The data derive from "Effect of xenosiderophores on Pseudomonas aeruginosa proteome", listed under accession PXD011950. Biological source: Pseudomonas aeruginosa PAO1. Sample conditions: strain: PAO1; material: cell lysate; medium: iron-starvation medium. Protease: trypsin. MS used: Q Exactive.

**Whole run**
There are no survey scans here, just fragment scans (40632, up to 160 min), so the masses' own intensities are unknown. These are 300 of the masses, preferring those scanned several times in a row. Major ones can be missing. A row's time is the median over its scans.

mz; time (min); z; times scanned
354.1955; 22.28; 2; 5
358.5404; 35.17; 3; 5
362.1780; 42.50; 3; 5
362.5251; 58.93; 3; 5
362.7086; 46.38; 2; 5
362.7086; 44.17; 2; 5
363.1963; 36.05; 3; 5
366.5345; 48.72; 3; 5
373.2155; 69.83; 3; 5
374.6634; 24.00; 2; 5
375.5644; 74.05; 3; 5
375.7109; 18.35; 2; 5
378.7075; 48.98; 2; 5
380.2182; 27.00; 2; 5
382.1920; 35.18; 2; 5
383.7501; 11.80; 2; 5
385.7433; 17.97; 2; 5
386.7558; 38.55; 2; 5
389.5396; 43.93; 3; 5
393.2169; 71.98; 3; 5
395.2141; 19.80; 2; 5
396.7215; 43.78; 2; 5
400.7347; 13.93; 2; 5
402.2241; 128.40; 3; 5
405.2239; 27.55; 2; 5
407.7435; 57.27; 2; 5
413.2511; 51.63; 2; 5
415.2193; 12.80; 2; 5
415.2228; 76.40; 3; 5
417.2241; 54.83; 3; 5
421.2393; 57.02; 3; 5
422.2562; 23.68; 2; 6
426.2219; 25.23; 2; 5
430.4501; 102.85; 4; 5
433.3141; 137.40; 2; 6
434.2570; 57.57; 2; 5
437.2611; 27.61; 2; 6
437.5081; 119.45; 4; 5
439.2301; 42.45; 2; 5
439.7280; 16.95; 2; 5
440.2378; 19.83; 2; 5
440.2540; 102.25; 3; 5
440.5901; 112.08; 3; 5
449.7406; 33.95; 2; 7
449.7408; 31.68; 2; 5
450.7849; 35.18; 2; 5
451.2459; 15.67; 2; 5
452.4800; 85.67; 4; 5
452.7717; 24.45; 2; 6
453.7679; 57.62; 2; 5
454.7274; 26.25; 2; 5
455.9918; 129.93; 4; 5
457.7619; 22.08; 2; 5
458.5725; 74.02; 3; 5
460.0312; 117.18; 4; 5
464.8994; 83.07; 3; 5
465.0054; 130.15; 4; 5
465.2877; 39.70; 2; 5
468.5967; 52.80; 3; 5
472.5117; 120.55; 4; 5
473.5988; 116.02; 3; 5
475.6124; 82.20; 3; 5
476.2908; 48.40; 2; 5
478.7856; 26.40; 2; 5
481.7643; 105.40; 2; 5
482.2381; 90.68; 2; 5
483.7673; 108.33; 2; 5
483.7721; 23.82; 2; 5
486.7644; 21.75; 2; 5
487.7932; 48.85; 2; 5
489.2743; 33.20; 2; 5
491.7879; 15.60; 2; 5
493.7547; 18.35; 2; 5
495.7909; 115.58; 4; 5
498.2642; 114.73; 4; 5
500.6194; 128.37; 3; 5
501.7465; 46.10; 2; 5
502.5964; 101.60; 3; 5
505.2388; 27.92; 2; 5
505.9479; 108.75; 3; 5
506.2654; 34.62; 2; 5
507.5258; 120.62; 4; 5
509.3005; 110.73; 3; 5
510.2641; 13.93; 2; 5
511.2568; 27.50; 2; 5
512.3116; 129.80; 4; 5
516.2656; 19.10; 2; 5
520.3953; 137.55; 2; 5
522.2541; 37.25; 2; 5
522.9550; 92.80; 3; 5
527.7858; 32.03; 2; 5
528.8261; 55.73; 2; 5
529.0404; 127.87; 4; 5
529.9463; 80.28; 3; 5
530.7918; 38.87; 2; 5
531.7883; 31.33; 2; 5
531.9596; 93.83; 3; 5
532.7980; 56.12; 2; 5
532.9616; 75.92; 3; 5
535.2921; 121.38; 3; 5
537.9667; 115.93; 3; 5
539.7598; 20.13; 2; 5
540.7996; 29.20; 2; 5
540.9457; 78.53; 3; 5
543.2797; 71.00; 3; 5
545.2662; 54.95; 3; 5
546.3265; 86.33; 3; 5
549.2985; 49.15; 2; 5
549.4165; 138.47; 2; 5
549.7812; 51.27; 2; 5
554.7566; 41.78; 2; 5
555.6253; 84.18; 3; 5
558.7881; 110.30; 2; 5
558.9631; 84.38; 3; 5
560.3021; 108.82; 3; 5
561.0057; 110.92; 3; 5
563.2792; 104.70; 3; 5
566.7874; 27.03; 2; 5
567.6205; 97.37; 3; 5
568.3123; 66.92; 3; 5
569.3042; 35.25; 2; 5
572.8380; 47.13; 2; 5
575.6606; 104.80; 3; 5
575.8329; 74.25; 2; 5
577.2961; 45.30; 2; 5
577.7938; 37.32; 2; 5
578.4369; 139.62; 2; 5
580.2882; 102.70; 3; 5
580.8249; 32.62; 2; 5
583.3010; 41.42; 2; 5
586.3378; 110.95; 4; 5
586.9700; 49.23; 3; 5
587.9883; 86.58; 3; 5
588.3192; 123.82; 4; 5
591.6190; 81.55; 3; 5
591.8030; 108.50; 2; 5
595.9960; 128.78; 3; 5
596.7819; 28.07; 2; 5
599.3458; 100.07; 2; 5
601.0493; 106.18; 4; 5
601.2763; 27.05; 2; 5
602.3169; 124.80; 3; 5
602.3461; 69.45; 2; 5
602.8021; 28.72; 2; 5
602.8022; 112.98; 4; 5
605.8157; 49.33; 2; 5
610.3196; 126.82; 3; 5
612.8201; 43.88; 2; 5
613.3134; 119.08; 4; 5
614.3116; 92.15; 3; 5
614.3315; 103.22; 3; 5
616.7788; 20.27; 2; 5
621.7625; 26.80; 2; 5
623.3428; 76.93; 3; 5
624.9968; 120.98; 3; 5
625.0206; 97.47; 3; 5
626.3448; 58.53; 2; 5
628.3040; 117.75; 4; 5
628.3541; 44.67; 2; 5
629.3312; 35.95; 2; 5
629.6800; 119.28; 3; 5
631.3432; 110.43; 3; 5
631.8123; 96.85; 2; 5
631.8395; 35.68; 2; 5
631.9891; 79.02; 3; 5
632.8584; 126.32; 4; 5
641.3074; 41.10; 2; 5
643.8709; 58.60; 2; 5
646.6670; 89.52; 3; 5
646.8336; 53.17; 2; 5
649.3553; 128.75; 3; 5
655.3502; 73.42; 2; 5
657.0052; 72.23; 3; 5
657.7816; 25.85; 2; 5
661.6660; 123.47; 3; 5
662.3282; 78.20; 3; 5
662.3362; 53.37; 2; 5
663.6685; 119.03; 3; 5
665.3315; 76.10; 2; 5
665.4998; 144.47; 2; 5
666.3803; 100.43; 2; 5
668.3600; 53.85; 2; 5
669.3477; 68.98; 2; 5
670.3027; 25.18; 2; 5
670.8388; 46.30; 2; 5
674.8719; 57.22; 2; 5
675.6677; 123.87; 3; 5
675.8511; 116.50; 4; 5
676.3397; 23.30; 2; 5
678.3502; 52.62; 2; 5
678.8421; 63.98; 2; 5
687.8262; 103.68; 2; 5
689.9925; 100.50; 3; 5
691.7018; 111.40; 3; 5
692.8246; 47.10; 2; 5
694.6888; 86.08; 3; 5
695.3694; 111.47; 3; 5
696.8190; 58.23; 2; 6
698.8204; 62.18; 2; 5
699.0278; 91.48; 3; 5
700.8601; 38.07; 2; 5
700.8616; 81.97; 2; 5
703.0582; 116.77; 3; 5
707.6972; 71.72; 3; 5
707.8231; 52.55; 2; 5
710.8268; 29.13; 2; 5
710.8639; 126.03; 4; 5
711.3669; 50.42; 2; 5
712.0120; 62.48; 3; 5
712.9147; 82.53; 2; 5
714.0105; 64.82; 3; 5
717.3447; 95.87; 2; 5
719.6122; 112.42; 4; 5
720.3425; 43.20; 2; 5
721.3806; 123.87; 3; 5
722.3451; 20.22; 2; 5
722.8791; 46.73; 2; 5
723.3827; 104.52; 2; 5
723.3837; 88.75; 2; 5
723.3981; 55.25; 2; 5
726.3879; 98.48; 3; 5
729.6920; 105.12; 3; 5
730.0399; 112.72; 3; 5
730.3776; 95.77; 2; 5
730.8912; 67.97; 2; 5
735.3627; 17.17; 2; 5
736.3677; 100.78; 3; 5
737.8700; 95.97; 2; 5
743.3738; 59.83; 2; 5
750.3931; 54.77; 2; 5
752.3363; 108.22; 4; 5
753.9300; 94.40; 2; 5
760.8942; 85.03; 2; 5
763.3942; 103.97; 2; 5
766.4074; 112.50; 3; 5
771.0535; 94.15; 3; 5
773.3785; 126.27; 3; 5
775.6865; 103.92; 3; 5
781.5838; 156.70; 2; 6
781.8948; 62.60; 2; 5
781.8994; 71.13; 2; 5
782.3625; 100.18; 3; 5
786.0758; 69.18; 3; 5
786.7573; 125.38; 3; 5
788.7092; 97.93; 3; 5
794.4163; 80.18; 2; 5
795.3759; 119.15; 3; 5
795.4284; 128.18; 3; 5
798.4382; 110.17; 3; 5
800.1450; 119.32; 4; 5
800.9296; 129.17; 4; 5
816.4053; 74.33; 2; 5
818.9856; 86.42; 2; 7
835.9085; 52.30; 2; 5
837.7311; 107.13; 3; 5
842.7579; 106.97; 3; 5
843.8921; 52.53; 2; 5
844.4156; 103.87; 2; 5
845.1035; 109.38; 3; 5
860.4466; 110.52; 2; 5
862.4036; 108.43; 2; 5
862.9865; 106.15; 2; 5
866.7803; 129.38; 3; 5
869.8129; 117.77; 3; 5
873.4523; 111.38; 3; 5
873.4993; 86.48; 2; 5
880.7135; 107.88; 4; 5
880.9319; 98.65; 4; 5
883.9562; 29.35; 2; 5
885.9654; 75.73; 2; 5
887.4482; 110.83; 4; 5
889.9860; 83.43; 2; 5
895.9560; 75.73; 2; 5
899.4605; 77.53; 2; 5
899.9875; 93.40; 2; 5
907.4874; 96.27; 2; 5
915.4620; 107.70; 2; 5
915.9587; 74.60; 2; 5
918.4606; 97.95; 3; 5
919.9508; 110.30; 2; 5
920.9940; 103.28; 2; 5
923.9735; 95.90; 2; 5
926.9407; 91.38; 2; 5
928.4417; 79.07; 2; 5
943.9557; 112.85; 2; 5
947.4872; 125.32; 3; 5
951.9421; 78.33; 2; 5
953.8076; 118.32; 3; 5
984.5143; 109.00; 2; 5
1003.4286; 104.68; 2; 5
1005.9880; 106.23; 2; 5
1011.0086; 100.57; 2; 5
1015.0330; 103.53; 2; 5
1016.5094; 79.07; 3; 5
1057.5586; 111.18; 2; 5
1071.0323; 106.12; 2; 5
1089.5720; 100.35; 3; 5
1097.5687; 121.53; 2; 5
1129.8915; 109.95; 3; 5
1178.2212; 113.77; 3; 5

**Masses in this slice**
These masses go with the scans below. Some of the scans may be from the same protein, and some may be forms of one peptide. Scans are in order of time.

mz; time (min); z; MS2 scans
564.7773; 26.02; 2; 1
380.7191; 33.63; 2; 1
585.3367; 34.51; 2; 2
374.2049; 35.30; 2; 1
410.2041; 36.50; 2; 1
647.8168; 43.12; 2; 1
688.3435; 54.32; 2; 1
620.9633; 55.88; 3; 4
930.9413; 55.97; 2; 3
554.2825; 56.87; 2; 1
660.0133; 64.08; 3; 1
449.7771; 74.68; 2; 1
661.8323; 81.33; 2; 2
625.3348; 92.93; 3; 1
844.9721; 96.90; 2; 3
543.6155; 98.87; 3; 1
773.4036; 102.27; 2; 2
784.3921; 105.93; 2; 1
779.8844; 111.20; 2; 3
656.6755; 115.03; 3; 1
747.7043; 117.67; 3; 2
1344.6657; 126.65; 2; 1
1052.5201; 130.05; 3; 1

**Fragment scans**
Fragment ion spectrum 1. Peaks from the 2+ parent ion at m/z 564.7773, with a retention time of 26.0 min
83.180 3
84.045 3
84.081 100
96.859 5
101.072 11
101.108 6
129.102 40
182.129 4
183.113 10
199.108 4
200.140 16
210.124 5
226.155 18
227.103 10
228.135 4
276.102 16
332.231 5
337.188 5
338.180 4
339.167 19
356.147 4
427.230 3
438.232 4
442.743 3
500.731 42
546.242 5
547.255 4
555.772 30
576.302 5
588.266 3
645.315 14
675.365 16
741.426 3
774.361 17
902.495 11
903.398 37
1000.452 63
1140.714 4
Ion assignments: y2+ +PC(cam) 276.102 | y4+ +NR 546.242 | y5+ +V 645.315 | y6+ +E 774.361 | y7+ +E 903.398 | y8+ +P 1000.452 | y8++ 500.731 | b2+ +KP 226.155 | b7++ 427.230 | b3-H2O+ 337.188 | a1+ 101.108 | precursor-H2O++ 555.772 | internal-PE-CO 199.108 | internal-PE 227.103 | internal-PEE 356.147 | imm E-H2O 84.045 | imm K-NH3 84.081
Candidates:
* KPEEVNRPC(cam) (prob. 99%)
Protein: Anthraniloyl-CoA anthraniloyltransferase (pqsD, P20582)

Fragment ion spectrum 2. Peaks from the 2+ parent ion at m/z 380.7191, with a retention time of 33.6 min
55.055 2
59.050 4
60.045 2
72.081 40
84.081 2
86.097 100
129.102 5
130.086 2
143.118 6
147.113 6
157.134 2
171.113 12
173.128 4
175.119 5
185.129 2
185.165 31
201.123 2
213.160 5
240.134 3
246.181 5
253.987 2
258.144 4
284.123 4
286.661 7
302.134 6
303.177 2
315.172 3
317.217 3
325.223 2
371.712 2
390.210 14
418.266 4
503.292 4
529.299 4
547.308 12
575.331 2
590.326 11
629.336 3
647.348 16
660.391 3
Ion assignments: y1+ +R 175.119 | y2+ +Q 303.177 | y3+ +S 390.210 | y4+ +L 503.292 | y5+ +S 590.326 | y6+ +G 647.348 | b2+ +LG 171.113 | b3+ +S 258.144 | y5-H2O++ 286.661 | y6-H2O+ 629.336 | y6-H2O++ 315.172 | b3-H2O+ 240.134 | a2+ 143.118 | precursor-H2O++ 371.712 | internal-SL-CO 173.128 | internal-SL 201.123 | imm S 60.045 | imm L/I 86.097
Candidates:
* LGSLSQR (prob. 98%)
Protein: DUF2333 family protein (PA4842, Q9HUW8)
Likely co-fragmented peptide: VIETAVK (2+), giving y1+ 147.113 | b2+ 213.160 | y2+ 246.181 | y3+ 317.217 | y4+ 418.266 | y5+ 547.308 | y6+ 660.391

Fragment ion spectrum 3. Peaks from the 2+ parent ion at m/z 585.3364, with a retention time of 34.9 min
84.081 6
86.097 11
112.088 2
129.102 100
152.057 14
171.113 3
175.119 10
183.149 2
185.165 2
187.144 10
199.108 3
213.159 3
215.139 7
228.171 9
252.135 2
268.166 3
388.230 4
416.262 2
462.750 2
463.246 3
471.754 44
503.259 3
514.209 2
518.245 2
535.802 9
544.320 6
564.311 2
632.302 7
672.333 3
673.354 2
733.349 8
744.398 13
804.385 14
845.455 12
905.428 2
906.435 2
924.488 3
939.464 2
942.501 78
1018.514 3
Ion assignments: y1+ +R 175.119 | y3+ +IQ 416.262 | y4+ +Q 544.320 | y6+ +AE 744.398 | y7+ +T 845.455 | y8+ +P 942.501 | y8++ 471.754 | y9++ +K 535.802 | b2+ +VK 228.171 | y8-H2O+ 924.488 | y8-H2O++ 462.750 | y8-NH3++ 463.246 | internal-PT-CO 171.113 | internal-PT 199.108 | imm K-NH3 84.081 | imm L/I 86.097 | imm R-NH3 112.088
Candidates:
* VKPTAEQIQR (prob. 99%)
Protein: Methyl-accepting chemotaxis protein Aer (aer, Q9I3F6)

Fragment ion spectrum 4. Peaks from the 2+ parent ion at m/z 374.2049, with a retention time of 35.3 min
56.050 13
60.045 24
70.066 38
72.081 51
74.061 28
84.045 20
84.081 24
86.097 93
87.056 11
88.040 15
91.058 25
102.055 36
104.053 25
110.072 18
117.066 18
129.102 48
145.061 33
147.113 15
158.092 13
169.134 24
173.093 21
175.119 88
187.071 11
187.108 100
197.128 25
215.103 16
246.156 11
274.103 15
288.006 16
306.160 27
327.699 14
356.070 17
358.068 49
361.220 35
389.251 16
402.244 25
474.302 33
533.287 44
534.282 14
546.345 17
Ion assignments: y1+ +R 175.119 | y3+ +SV 361.220 | y4+ +L 474.302 | b2+ +SG 145.061 | b3+ +E 274.103 | y1-NH3+ 158.092 | a1+ 60.045 | a2+ 117.066 | imm V 72.081 | imm E-H2O 84.045 | imm L/I 86.097 | imm E 102.055
Candidates:
* SGELSVR (prob. 55%)
* something else (prob. 45%)
Protein: Uncharacterized isomerase PA2770 (PA2770, Q9I073), if the peptide is right

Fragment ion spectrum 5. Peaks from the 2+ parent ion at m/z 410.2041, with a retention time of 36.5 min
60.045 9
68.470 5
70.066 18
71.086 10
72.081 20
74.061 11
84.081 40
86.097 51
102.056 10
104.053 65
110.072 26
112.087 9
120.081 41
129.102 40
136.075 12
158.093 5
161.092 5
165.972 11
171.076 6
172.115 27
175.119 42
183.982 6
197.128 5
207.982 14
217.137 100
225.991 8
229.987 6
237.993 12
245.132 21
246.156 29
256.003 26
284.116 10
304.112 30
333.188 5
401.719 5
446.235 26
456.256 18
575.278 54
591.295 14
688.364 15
Ion assignments: y1+ +R 175.119 | y2+ +A 246.156 | y4+ +AE 446.235 | y5+ +E 575.278 | y6+ +L 688.364 | b2+ +ML 245.132 | y1-NH3+ 158.093 | a2+ 217.137 | imm L/I 86.097 | imm E 102.056 | imm M 104.053 | imm R-NH3 112.087
Candidates:
* MLEAEAR (prob. 99%)
Protein: Probable transcriptional regulator (PA3034, Q9HZH4)

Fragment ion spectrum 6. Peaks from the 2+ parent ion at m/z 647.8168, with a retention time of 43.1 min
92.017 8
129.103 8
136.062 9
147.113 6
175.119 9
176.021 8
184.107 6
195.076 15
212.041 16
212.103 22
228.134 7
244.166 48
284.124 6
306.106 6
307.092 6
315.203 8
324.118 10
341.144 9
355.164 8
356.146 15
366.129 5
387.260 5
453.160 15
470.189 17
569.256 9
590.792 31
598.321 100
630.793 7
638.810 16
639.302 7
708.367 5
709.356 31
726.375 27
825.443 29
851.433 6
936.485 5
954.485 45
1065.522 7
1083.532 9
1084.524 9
Ion assignments: y1+ +K 147.113 | y2+ +P 244.166 | y3+ +A 315.203 | y6+ +PGE 598.321 | y7+ +Q 726.375 | y8+ +V 825.443 | y9+ +E 954.485 | y10+ +E 1083.532 | y11++ +P 590.792 | b2+ +NP 212.103 | b3+ +E 341.144 | b4+ +E 470.189 | b5+ +V 569.256 | y1-H2O+ 129.103 | y7-H2O+ 708.367 | y7-NH3+ 709.356 | y9-H2O+ 936.485 | y10-H2O+ 1065.522 | b2-NH3+ 195.076 | b3-NH3+ 324.118 | b4-NH3+ 453.160 | a2+ 184.107 | precursor-H2O++ 638.810 | precursor-NH3++ 639.302 | internal-VQ 228.134 | internal-PGE 284.124 | internal-PGEA 355.164 | internal-PEE 356.146
Candidates:
* NPEEVQPGEAPK (prob. 99%)
Protein: DUF2333 family protein (PA4842, Q9HUW8)

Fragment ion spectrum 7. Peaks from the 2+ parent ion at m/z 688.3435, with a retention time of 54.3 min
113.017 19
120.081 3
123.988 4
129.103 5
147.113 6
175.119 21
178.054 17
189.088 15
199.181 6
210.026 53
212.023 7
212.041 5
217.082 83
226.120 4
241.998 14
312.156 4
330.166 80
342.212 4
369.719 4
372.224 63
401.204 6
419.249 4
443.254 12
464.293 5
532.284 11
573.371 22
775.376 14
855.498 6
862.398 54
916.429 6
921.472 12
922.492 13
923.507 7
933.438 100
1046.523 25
Ion assignments: y1+ +R 175.119 | y5+ 532.284 | y7+ +NE 775.376 | y8+ +S 862.398 | y9+ +A 933.438 | y10+ +I 1046.523 | b2+ +SE 217.082 | b3+ +L 330.166 | b4+ +I 443.254 | b3-H2O+ 312.156 | a2+ 189.088
Candidates:
* SELIASNENGSVR (prob. 99%)
Protein: B-type flagellar hook-associated protein 2 (fliD, Q9K3C5)

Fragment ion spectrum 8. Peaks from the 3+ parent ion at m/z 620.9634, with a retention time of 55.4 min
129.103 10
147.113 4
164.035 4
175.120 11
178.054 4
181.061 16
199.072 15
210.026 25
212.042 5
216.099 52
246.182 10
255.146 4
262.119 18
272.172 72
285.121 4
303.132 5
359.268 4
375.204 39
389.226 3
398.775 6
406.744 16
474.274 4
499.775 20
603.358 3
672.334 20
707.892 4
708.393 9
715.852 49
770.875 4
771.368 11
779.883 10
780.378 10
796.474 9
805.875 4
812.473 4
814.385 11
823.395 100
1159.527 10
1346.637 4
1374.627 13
Ion assignments: y1+ +R 175.120 | y2+ +P 272.172 | y7+ 812.473 | y7++ 406.744 | y9++ +AD 499.775 | y12++ +TED 672.334 | y13++ +S 715.852 | y14++ +Q 779.883 | y15++ +S 823.395 | b2+ +SQ 216.099 | b3+ +S 303.132 | y2-NH3+ 255.146 | y14-H2O++ 770.875 | y14-NH3++ 771.368 | y15-H2O++ 814.385 | b2-NH3+ 199.072 | b3-H2O+ 285.121 | y14++ M+1 780.378
Candidates:
* SQSQSTEDADLARAEPR (prob. 99%)
Protein: DUF2333 family protein (PA4842, Q9HUW8)

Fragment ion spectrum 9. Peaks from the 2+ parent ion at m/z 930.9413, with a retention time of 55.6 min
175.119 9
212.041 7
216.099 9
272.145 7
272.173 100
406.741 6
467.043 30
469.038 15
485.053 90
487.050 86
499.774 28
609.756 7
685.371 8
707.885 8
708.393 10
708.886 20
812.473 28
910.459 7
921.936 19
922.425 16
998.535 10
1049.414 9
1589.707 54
The same neutral mass as scan 8, at another charge and at about the same time. The peaks in common include that scan's b2+, y1+, y2+, y7+ and y9++.
Ion assignments: y1+ +R 175.119 | y2+ +P 272.173 | y7+ 812.473 | y9+ +AD 998.535 | y9++ 499.774 | b2+ +SQ 216.099 | b10+ 1049.414 | b15+ 1589.707 | precursor-H2O++ 921.936 | precursor-NH3++ 922.425
Candidates:
* SQSQSTEDADLARAEPR (prob. 90%)
Protein: DUF2333 family protein (PA4842, Q9HUW8)

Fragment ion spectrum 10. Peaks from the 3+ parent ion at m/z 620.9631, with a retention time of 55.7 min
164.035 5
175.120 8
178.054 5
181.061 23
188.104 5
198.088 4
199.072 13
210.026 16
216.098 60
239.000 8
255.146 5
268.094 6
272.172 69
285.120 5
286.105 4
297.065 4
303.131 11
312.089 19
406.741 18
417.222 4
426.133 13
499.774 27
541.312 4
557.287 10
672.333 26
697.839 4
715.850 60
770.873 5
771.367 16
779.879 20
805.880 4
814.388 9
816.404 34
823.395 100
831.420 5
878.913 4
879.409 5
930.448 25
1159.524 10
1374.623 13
The same neutral mass as scan 9, in a different charge state and at about the same time. Recurring here: that scan's b2+, y1+, y2+ and y9++.
Ion assignments: y1+ +R 175.120 | y2+ +P 272.172 | y7++ 406.741 | y9++ +AD 499.774 | y10++ +D 557.287 | y12++ +TE 672.333 | y13++ +S 715.850 | y14++ +Q 779.879 | y15++ +S 823.395 | b2+ +SQ 216.098 | b3+ +S 303.131 | y2-NH3+ 255.146 | y14-H2O++ 770.873 | y14-NH3++ 771.367 | y15-H2O++ 814.388 | y16-NH3++ 878.913 | b2-H2O+ 198.088 | b2-NH3+ 199.072 | b3-H2O+ 285.120 | b3-NH3+ 286.105 | a2+ 188.104 | y16-NH3++ M+1 879.409
Candidates:
* SQSQSTEDADLARAEPR (prob. 99%)
Protein: DUF2333 family protein (PA4842, Q9HUW8)

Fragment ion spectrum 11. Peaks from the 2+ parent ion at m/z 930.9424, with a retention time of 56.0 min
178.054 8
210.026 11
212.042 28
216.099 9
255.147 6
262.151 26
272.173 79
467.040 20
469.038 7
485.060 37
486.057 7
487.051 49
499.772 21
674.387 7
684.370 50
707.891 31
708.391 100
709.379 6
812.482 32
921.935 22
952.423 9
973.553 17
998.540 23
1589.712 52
The same neutral mass as scan 8, in a different charge state. Shared peaks include that scan's b2+, y2+, y7+ and y9++.
Ion assignments: y2+ +PR 272.173 | y7+ 812.482 | y9+ +AD 998.540 | y9++ 499.772 | b2+ +SQ 216.099 | b15+ 1589.712 | y2-NH3+ 255.147 | precursor-H2O++ 921.935
Candidates:
* SQSQSTEDADLARAEPR (prob. 90%)
Protein: DUF2333 family protein (PA4842, Q9HUW8)

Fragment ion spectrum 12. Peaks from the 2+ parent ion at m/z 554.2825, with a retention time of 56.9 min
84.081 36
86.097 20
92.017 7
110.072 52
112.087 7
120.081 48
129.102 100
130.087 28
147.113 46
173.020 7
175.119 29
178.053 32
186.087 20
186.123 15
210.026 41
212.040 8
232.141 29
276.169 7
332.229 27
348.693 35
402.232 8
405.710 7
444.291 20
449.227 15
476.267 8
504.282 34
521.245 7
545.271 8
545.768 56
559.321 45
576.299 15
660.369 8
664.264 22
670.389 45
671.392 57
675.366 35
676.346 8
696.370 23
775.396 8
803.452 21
Ion assignments: y1+ +R 175.119 | y2+ +G 232.141 | y4+ +LV 444.291 | y5+ +D 559.321 | y6+ +H 696.370 | y6++ 348.693 | y7++ +N 405.710 | y8++ +S 449.227 | b6+ 664.264 | precursor-H2O++ 545.271 | precursor-NH3++ 545.768 | imm L/I 86.097 | imm H 110.072 | imm R-NH3 112.087
Candidates:
* (pyro)-QVSNHDLVGR (prob. 99%)
Protein: Anthraniloyl-CoA anthraniloyltransferase (pqsD, P20582)
Likely co-fragmented peptide: VGFKVEDGKK (2+), giving y1+ 147.113 | y3+ 332.229 | y5+ 576.299 | b6+ 660.369 | y6+ 675.366 | b7+ 775.396

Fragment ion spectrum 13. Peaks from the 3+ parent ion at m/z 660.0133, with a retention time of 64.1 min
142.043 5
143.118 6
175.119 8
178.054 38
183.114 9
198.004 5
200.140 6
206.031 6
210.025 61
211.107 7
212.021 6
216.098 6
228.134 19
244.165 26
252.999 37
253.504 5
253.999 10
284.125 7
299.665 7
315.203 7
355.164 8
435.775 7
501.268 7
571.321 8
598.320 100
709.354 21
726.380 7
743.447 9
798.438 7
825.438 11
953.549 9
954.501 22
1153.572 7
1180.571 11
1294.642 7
Relative to scan 6, this peptide measures about 683.40 Da heavier. The peaks in common include scan 6's y2+, y3+, y6+, y7+, y8+ and y9+. Shifted by that mass: scan 6's b4+ to 1153.572 (b10+ here).
Ion assignments: y2+ +PK 244.165 | y3+ +A 315.203 | y5+ +GE 501.268 | y6+ +P 598.320 | y6++ 299.665 | y7+ +Q 726.380 | y8+ +V 825.438 | y9+ +E 954.501 | y11+ +PE 1180.571 | y12+ +N 1294.642 | b2+ +LN 228.134 | b7+ 798.438 | b10+ +PEE 1153.572 | y7-NH3+ 709.354 | b2-NH3+ 211.107 | a2+ 200.140 | internal-NT 216.098 | internal-PGE 284.125 | internal-PGEA 355.164
Candidates:
* LNTNIKNPEEVQPGEAPK (prob. 99%)
Protein: DUF2333 family protein (PA4842, Q9HUW8)

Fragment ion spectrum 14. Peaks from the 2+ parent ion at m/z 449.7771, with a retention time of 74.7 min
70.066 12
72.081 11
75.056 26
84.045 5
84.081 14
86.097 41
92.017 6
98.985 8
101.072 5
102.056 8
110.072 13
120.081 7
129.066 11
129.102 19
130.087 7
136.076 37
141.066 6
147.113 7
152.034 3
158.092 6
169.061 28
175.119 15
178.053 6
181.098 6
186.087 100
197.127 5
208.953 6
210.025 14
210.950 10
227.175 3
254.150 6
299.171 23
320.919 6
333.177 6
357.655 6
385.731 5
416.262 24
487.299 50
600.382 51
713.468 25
Ion assignments: y1+ +R 175.119 | y4+ +GLA 416.262 | y5+ +A 487.299 | y6+ +L 600.382 | y7+ +I 713.468 | b2+ +GQ 186.087 | b3+ +I 299.171 | b2-NH3+ 169.061 | a2+ 158.092 | internal-AG 129.066 | internal-IL 227.175 | imm Q-NH3 84.045 | imm L/I 86.097 | imm Q 101.072
Candidates:
* GQILAGLAR (prob. 99%)
Protein: Anthraniloyl-CoA anthraniloyltransferase (pqsD, P20582)

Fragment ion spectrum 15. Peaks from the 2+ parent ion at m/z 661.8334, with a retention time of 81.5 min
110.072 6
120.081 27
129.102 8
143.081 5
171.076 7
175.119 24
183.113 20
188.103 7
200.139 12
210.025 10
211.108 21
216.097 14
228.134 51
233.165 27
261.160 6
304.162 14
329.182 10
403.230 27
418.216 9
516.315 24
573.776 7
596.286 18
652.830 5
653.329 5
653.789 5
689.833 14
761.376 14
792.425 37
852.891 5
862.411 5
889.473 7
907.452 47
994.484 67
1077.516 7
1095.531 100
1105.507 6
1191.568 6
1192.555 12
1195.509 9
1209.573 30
Ion assignments: y1+ +R 175.119 | y2+ +E 304.162 | y3+ +V 403.230 | y4+ +I 516.315 | y6+ +EF 792.425 | y7+ +D 907.452 | y8+ +S 994.484 | y9+ +T 1095.531 | y10+ +N 1209.573 | b2+ +IN 228.134 | b3+ +T 329.182 | y9-H2O+ 1077.516 | y10-H2O+ 1191.568 | y10-NH3+ 1192.555 | y10-H2O++ 596.286 | b2-NH3+ 211.108 | a2+ 200.139 | precursor-H2O++ 652.830 | internal-NT-CO 188.103 | internal-NT 216.097 | internal-FI-CO 233.165 | internal-FI 261.160 | imm F 120.081 | precursor-H2O++ M+1 653.329
Candidates:
* INTSDEFIVER (prob. 99%)
Protein: Anthraniloyl-CoA anthraniloyltransferase (pqsD, P20582)

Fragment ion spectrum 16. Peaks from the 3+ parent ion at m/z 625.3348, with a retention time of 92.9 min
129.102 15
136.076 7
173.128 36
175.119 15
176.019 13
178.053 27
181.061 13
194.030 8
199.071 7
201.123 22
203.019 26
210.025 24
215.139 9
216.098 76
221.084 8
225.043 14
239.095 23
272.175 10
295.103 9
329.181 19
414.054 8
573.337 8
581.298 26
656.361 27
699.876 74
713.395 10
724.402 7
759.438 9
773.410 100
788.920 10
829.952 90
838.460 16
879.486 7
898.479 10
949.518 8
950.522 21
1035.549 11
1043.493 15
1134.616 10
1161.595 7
Ion assignments: y1+ +R 175.119 | y6+ 713.395 | y13++ 656.361 | y14++ +S 699.876 | y15++ +F 773.410 | y16++ +L 829.952 | b2+ +SQ 216.098 | b3+ +L 329.181 | b12+ 1161.595 | b12++ 581.298 | b2-NH3+ 199.071
Candidates:
* SQLFSGGSAGRLPLEQAR (prob. 90%)
Protein: GST N-terminal domain-containing protein (PA3852, Q9HXF4)

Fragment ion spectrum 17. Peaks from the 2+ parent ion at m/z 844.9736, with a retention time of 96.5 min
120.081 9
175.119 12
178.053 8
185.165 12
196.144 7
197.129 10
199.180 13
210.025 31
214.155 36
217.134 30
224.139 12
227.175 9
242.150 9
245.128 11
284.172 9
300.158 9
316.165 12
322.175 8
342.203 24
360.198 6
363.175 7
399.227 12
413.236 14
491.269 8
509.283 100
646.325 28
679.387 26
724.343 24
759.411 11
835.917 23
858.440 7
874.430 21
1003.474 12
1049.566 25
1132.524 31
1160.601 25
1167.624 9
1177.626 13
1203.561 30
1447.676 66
Ion assignments: y2+ +HK 284.172 | y4+ +PQ 509.283 | y6+ +GI 679.387 | y9+ +EQL 1049.566 | y10+ +Q 1177.626 | b2+ +IL 227.175 | b3+ +D 342.203 | b4+ +A 413.236 | y4-H2O+ 491.269 | y10-NH3+ 1160.601 | a2+ 199.180 | internal-LDA 300.158 | internal-PQH 363.175
Candidates:
* ILDAVQEQLGIPQHK (prob. 99%)
Protein: Anthraniloyl-CoA anthraniloyltransferase (pqsD, P20582)
Likely co-fragmented peptide: QLPFAEEDLSQAANR (2+), giving y1+ 175.119 | b2+ 242.150 | y3+ 360.198 | y6+ 646.325 | y7+ 759.411 | y9+ 1003.474 | y10+ 1132.524 | y11+ 1203.561 | y13+ 1447.676

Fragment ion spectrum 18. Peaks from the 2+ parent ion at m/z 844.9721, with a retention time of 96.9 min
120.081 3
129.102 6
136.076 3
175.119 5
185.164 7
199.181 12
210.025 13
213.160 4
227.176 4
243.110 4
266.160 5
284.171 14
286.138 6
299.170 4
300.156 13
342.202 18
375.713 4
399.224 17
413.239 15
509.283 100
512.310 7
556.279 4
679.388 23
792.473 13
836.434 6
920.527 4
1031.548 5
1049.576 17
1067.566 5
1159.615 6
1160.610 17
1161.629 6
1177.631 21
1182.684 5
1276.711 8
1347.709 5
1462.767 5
The same precursor as scan 17 and at about the same time. Recurring here: that scan's b2+, b3+, b4+, y2+, y4+, y6+, y9+ and y10+.
Ion assignments: y2+ +HK 284.171 | y4+ +PQ 509.283 | y6+ +GI 679.388 | y7+ +L 792.473 | y8+ +Q 920.527 | y9+ +E 1049.576 | y10+ +Q 1177.631 | y11+ +V 1276.711 | y13+ +DA 1462.767 | b2+ +IL 227.176 | b3+ +D 342.202 | b4+ +A 413.239 | b5+ +V 512.310 | b10+ 1067.566 | y1-H2O+ 129.102 | y2-H2O+ 266.160 | y10-H2O+ 1159.615 | y10-NH3+ 1160.610 | a2+ 199.181 | internal-DAV 286.138 | internal-AVQ 299.170 | internal-LDA 300.156 | internal-LDAV 399.224
Candidates:
* ILDAVQEQLGIPQHK (prob. 99%)
Protein: Anthraniloyl-CoA anthraniloyltransferase (pqsD, P20582)

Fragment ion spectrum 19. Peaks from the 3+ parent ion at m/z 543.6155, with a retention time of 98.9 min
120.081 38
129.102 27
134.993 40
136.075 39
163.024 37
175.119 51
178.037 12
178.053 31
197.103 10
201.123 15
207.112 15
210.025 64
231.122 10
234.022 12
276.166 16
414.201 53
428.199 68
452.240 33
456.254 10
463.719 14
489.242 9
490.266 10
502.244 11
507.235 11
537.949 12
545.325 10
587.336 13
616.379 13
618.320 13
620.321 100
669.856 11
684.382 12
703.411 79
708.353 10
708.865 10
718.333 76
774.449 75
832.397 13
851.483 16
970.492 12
Ion assignments: y1+ +R 175.119 | y5+ 616.379 | y6+ +S 703.411 | y7+ +A 774.449 | y8++ +H 456.254 | y12++ 708.353 | b6+ 718.333 | b7++ +H 428.199 | b8++ +A 463.719 | b9++ +S 507.235 | b2-NH3+ 197.103 | imm F 120.081
Candidates:
* GRPMFEHASQTLVR (prob. 90%)
Protein: Anthraniloyl-CoA anthraniloyltransferase (pqsD, P20582)

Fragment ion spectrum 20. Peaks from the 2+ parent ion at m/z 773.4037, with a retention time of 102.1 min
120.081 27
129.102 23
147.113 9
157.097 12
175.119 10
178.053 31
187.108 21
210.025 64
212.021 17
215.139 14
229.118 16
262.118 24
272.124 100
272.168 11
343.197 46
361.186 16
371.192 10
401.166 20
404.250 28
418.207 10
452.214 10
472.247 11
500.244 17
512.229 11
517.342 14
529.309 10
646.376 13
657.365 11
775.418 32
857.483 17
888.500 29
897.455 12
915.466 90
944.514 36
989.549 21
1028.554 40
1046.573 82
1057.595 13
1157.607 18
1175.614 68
Ion assignments: y1+ +K 147.113 | y4+ +GTV 404.250 | y6+ +EI 646.376 | y7+ +E 775.418 | y8+ +I 888.500 | y9+ +T 989.549 | y10+ +G 1046.573 | y11+ +E 1175.614 | b2+ +VG 157.097 | b3+ +D 272.124 | b4+ +V 371.192 | y10-H2O+ 1028.554 | y11-H2O+ 1157.607 | a2+ 129.102 | a4+ 343.197 | internal-TI 215.139 | internal-VE 229.118 | internal-GDVE 401.166
Candidates:
* VGDVEGTIEEIGTVK (prob. 99%)
Protein: Small-conductance mechanosensitive channel (cmpX, Q9ZIH0)

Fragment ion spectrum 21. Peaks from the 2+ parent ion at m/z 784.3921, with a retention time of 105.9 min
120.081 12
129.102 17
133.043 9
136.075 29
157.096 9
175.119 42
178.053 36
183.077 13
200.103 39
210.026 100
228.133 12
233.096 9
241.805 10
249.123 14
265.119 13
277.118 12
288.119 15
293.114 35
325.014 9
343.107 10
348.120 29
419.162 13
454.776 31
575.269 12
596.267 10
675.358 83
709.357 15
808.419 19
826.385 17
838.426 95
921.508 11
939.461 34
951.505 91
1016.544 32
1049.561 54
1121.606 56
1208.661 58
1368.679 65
Ion assignments: y1+ +R 175.119 | y6+ 675.358 | y7+ +Y 838.426 | y8+ +L 951.505 | y10+ +GL 1121.606 | y11+ +S 1208.661 | y12+ +C(cam) 1368.679 | b2+ +AQ 200.103 | b2-NH3+ 183.077 | b3-NH3+ 343.107 | imm C(cam) 133.043 | imm Y 136.075
Candidates:
* AQC(cam)SGLLYGLQMAR (prob. 99%)
Protein: Anthraniloyl-CoA anthraniloyltransferase (pqsD, P20582)

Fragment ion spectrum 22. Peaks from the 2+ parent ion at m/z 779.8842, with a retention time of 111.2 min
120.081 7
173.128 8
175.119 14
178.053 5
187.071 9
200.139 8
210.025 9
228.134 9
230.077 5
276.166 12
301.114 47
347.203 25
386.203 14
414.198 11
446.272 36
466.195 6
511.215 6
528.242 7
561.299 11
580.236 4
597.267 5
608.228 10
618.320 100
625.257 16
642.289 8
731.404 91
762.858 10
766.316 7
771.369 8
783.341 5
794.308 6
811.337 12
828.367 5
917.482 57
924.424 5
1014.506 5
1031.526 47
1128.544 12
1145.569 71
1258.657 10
Ion assignments: y1+ +R 175.119 | y2+ +T 276.166 | y3+ +A 347.203 | y4+ +V 446.272 | y5+ +D 561.299 | y6+ +G 618.320 | y7+ +L 731.404 | y8+ +W 917.482 | y9+ +N 1031.526 | y10+ +N 1145.569 | y11+ +L 1258.657 | b2+ +AD 187.071 | b3+ +N 301.114 | b4+ +L 414.198 | b5+ +N 528.242 | b6+ +N 642.289 | b7+ +W 828.367 | y9-NH3+ 1014.506 | y10-NH3+ 1128.544 | b5-NH3+ 511.215 | b6-NH3+ 625.257 | b7-NH3+ 811.337 | b8-NH3+ 924.424 | a4+ 386.203 | precursor-NH3++ 771.369 | internal-NL-CO 200.139 | internal-NL 228.134 | internal-DN 230.077
Candidates:
* ADNLNNWLGDVATR (prob. 99%)
Protein: DUF2333 family protein (PA4842, Q9HUW8)

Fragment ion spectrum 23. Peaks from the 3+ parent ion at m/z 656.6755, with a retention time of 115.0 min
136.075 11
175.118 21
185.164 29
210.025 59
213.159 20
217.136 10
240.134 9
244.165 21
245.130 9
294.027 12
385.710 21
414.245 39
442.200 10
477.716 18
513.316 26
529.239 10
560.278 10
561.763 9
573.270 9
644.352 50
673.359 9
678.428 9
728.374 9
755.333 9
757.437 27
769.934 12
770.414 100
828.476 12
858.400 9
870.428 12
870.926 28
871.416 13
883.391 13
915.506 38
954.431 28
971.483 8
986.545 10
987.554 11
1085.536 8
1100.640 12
Ion assignments: y1+ +R 175.118 | y4+ +PAA 414.245 | y5+ +V 513.316 | y6+ +M 644.352 | y7+ +L 757.437 | y8+ +A 828.476 | y9+ +S 915.506 | b4+ 529.239 | b6+ +PE 755.333 | b7+ +Q 883.391 | b7++ 442.200 | b8+ +A 954.431 | b8++ 477.716 | b10-H2O++ 561.763 | internal-LM-CO 217.136 | internal-PAA 240.134 | internal-LM 245.130 | imm Y 136.075
Candidates:
* YHVEPEQAVSALMVPAAR (prob. 90%)
Protein: Anthraniloyl-CoA anthraniloyltransferase (pqsD, P20582)

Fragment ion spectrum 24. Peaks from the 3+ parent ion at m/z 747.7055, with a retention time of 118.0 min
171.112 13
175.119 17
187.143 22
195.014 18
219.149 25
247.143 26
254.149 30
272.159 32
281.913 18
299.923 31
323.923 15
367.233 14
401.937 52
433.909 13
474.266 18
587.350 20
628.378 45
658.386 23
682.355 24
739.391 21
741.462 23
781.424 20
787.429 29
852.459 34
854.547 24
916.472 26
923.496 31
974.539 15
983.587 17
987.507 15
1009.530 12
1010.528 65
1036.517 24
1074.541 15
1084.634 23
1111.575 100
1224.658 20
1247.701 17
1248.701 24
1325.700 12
Ion assignments: y1+ +R 175.119 | y5+ 587.350 | y6+ +A 658.386 | y7+ +E 787.429 | y8+ +E 916.472 | y9+ +A 987.507 | y10+ +S 1074.541 | b5+ 474.266 | b8+ +HGA 739.391 | b11+ +PAE 1036.517
Candidates:
* VLGFGHGAPAEMSAEEALEVAR (prob. 90%)
Protein: GST N-terminal domain-containing protein (PA3852, Q9HXF4)

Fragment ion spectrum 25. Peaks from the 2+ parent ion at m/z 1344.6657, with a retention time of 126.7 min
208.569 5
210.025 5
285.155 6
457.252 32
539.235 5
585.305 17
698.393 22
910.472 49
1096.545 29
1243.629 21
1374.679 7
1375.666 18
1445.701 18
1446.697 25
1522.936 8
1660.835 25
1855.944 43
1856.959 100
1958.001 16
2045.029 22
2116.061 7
Ion assignments: y4+ 457.252 | y5+ +Q 585.305 | y6+ +I 698.393 | y8+ +PD 910.472 | y9+ +W 1096.545 | y11+ +MF 1374.679 | y16+ 1855.944 | b3+ +LGN 285.155 | b13+ 1243.629 | b15+ +AM 1445.701 | b15+ M+1 1446.697
Candidates:
* LGNMASASTPVTLAMFWPDIQPGQR (prob. 90%)
Protein: Anthraniloyl-CoA anthraniloyltransferase (pqsD, P20582)

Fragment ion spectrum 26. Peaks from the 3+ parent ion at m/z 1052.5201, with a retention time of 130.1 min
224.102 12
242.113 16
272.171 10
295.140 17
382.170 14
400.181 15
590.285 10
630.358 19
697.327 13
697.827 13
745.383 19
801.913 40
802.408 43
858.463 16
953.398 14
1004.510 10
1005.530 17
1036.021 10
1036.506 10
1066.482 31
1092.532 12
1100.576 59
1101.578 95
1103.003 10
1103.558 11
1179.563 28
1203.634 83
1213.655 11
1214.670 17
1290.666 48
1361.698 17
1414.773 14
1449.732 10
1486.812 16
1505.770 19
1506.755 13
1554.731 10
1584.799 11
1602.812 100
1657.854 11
Ion assignments: y5+ 630.358 | y6+ +D 745.383 | y7+ +L 858.463 | y8+ +F 1005.530 | y10+ +PT 1203.634 | y11+ +S 1290.666 | y12+ +A 1361.698 | y14+ +GS 1505.770 | y15+ +P 1602.812 | y15++ 801.913 | b9+ 953.398 | b10+ +L 1066.482 | b11+ +L 1179.563 | y15-H2O+ 1584.799 | internal-PGS-H2O 224.102 | internal-PGS 242.113 | internal-PGSAS 400.181 | y15++ M+1 802.408
Candidates:
* LGADGNYFDLLMTAAPGSASPTFLDENVLR (prob. 90%)
Protein: Anthraniloyl-CoA anthraniloyltransferase (pqsD, P20582)

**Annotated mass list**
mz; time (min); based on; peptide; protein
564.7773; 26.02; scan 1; KPEEVNRPC(cam); pqsD
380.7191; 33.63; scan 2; LGSLSQR; DUF2333 family protein (Q9HUW8)
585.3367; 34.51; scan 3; VKPTAEQIQR; aer
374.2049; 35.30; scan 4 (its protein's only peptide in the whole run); SGELSVR (uncertain); PA2770, if the peptide is right (rests on one peptide)
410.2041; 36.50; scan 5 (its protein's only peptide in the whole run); MLEAEAR; Probable transcriptional regulator (Q9HZH4) (rests on one peptide)
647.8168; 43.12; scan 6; NPEEVQPGEAPK; DUF2333 family protein (Q9HUW8)
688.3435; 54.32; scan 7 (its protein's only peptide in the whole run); SELIASNENGSVR; fliD (rests on one peptide)
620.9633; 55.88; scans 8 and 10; SQSQSTEDADLARAEPR; DUF2333 family protein (Q9HUW8)
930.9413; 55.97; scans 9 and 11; SQSQSTEDADLARAEPR; DUF2333 family protein (Q9HUW8)
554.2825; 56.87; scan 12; (pyro)-QVSNHDLVGR; pqsD
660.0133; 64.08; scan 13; LNTNIKNPEEVQPGEAPK; DUF2333 family protein (Q9HUW8)
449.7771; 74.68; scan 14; GQILAGLAR; pqsD
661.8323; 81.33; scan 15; INTSDEFIVER; pqsD
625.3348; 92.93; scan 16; SQLFSGGSAGRLPLEQAR; GST N-terminal domain-containing protein (Q9HXF4)
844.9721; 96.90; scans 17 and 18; ILDAVQEQLGIPQHK; pqsD
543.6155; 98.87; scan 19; GRPMFEHASQTLVR; pqsD
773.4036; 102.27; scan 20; VGDVEGTIEEIGTVK; cmpX
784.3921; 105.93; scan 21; AQC(cam)SGLLYGLQMAR; pqsD
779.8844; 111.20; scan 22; ADNLNNWLGDVATR; DUF2333 family protein (Q9HUW8)
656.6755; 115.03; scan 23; YHVEPEQAVSALMVPAAR; pqsD
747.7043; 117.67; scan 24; VLGFGHGAPAEMSAEEALEVAR; GST N-terminal domain-containing protein (Q9HXF4)
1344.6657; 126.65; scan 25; LGNMASASTPVTLAMFWPDIQPGQR; pqsD
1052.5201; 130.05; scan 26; LGADGNYFDLLMTAAPGSASPTFLDENVLR; pqsD

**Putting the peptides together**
- Scans 1, 12, 14, 15, 17, 18, 19, 21, 23, 25 and 26: 10 peptides of Anthraniloyl-CoA anthraniloyltransferase (pqsD, P20582). These scans cover residues 17-37, 44-61, 111-133, 184-213, 223-236, 264-278, 286-310 and 329-337 of its 337 residues.
- Scans 2, 6, 8, 9, 10, 11, 13 and 22: 5 peptides of DUF2333 family protein (PA4842, Q9HUW8). These scans cover residues 141-157, 202-222 and 232-249 of its 356 residues.
- Scans 16 and 24: 2 peptides of GST N-terminal domain-containing protein (PA3852, Q9HXF4). These scans cover residues 136-153 and 216-237 of its 311 residues.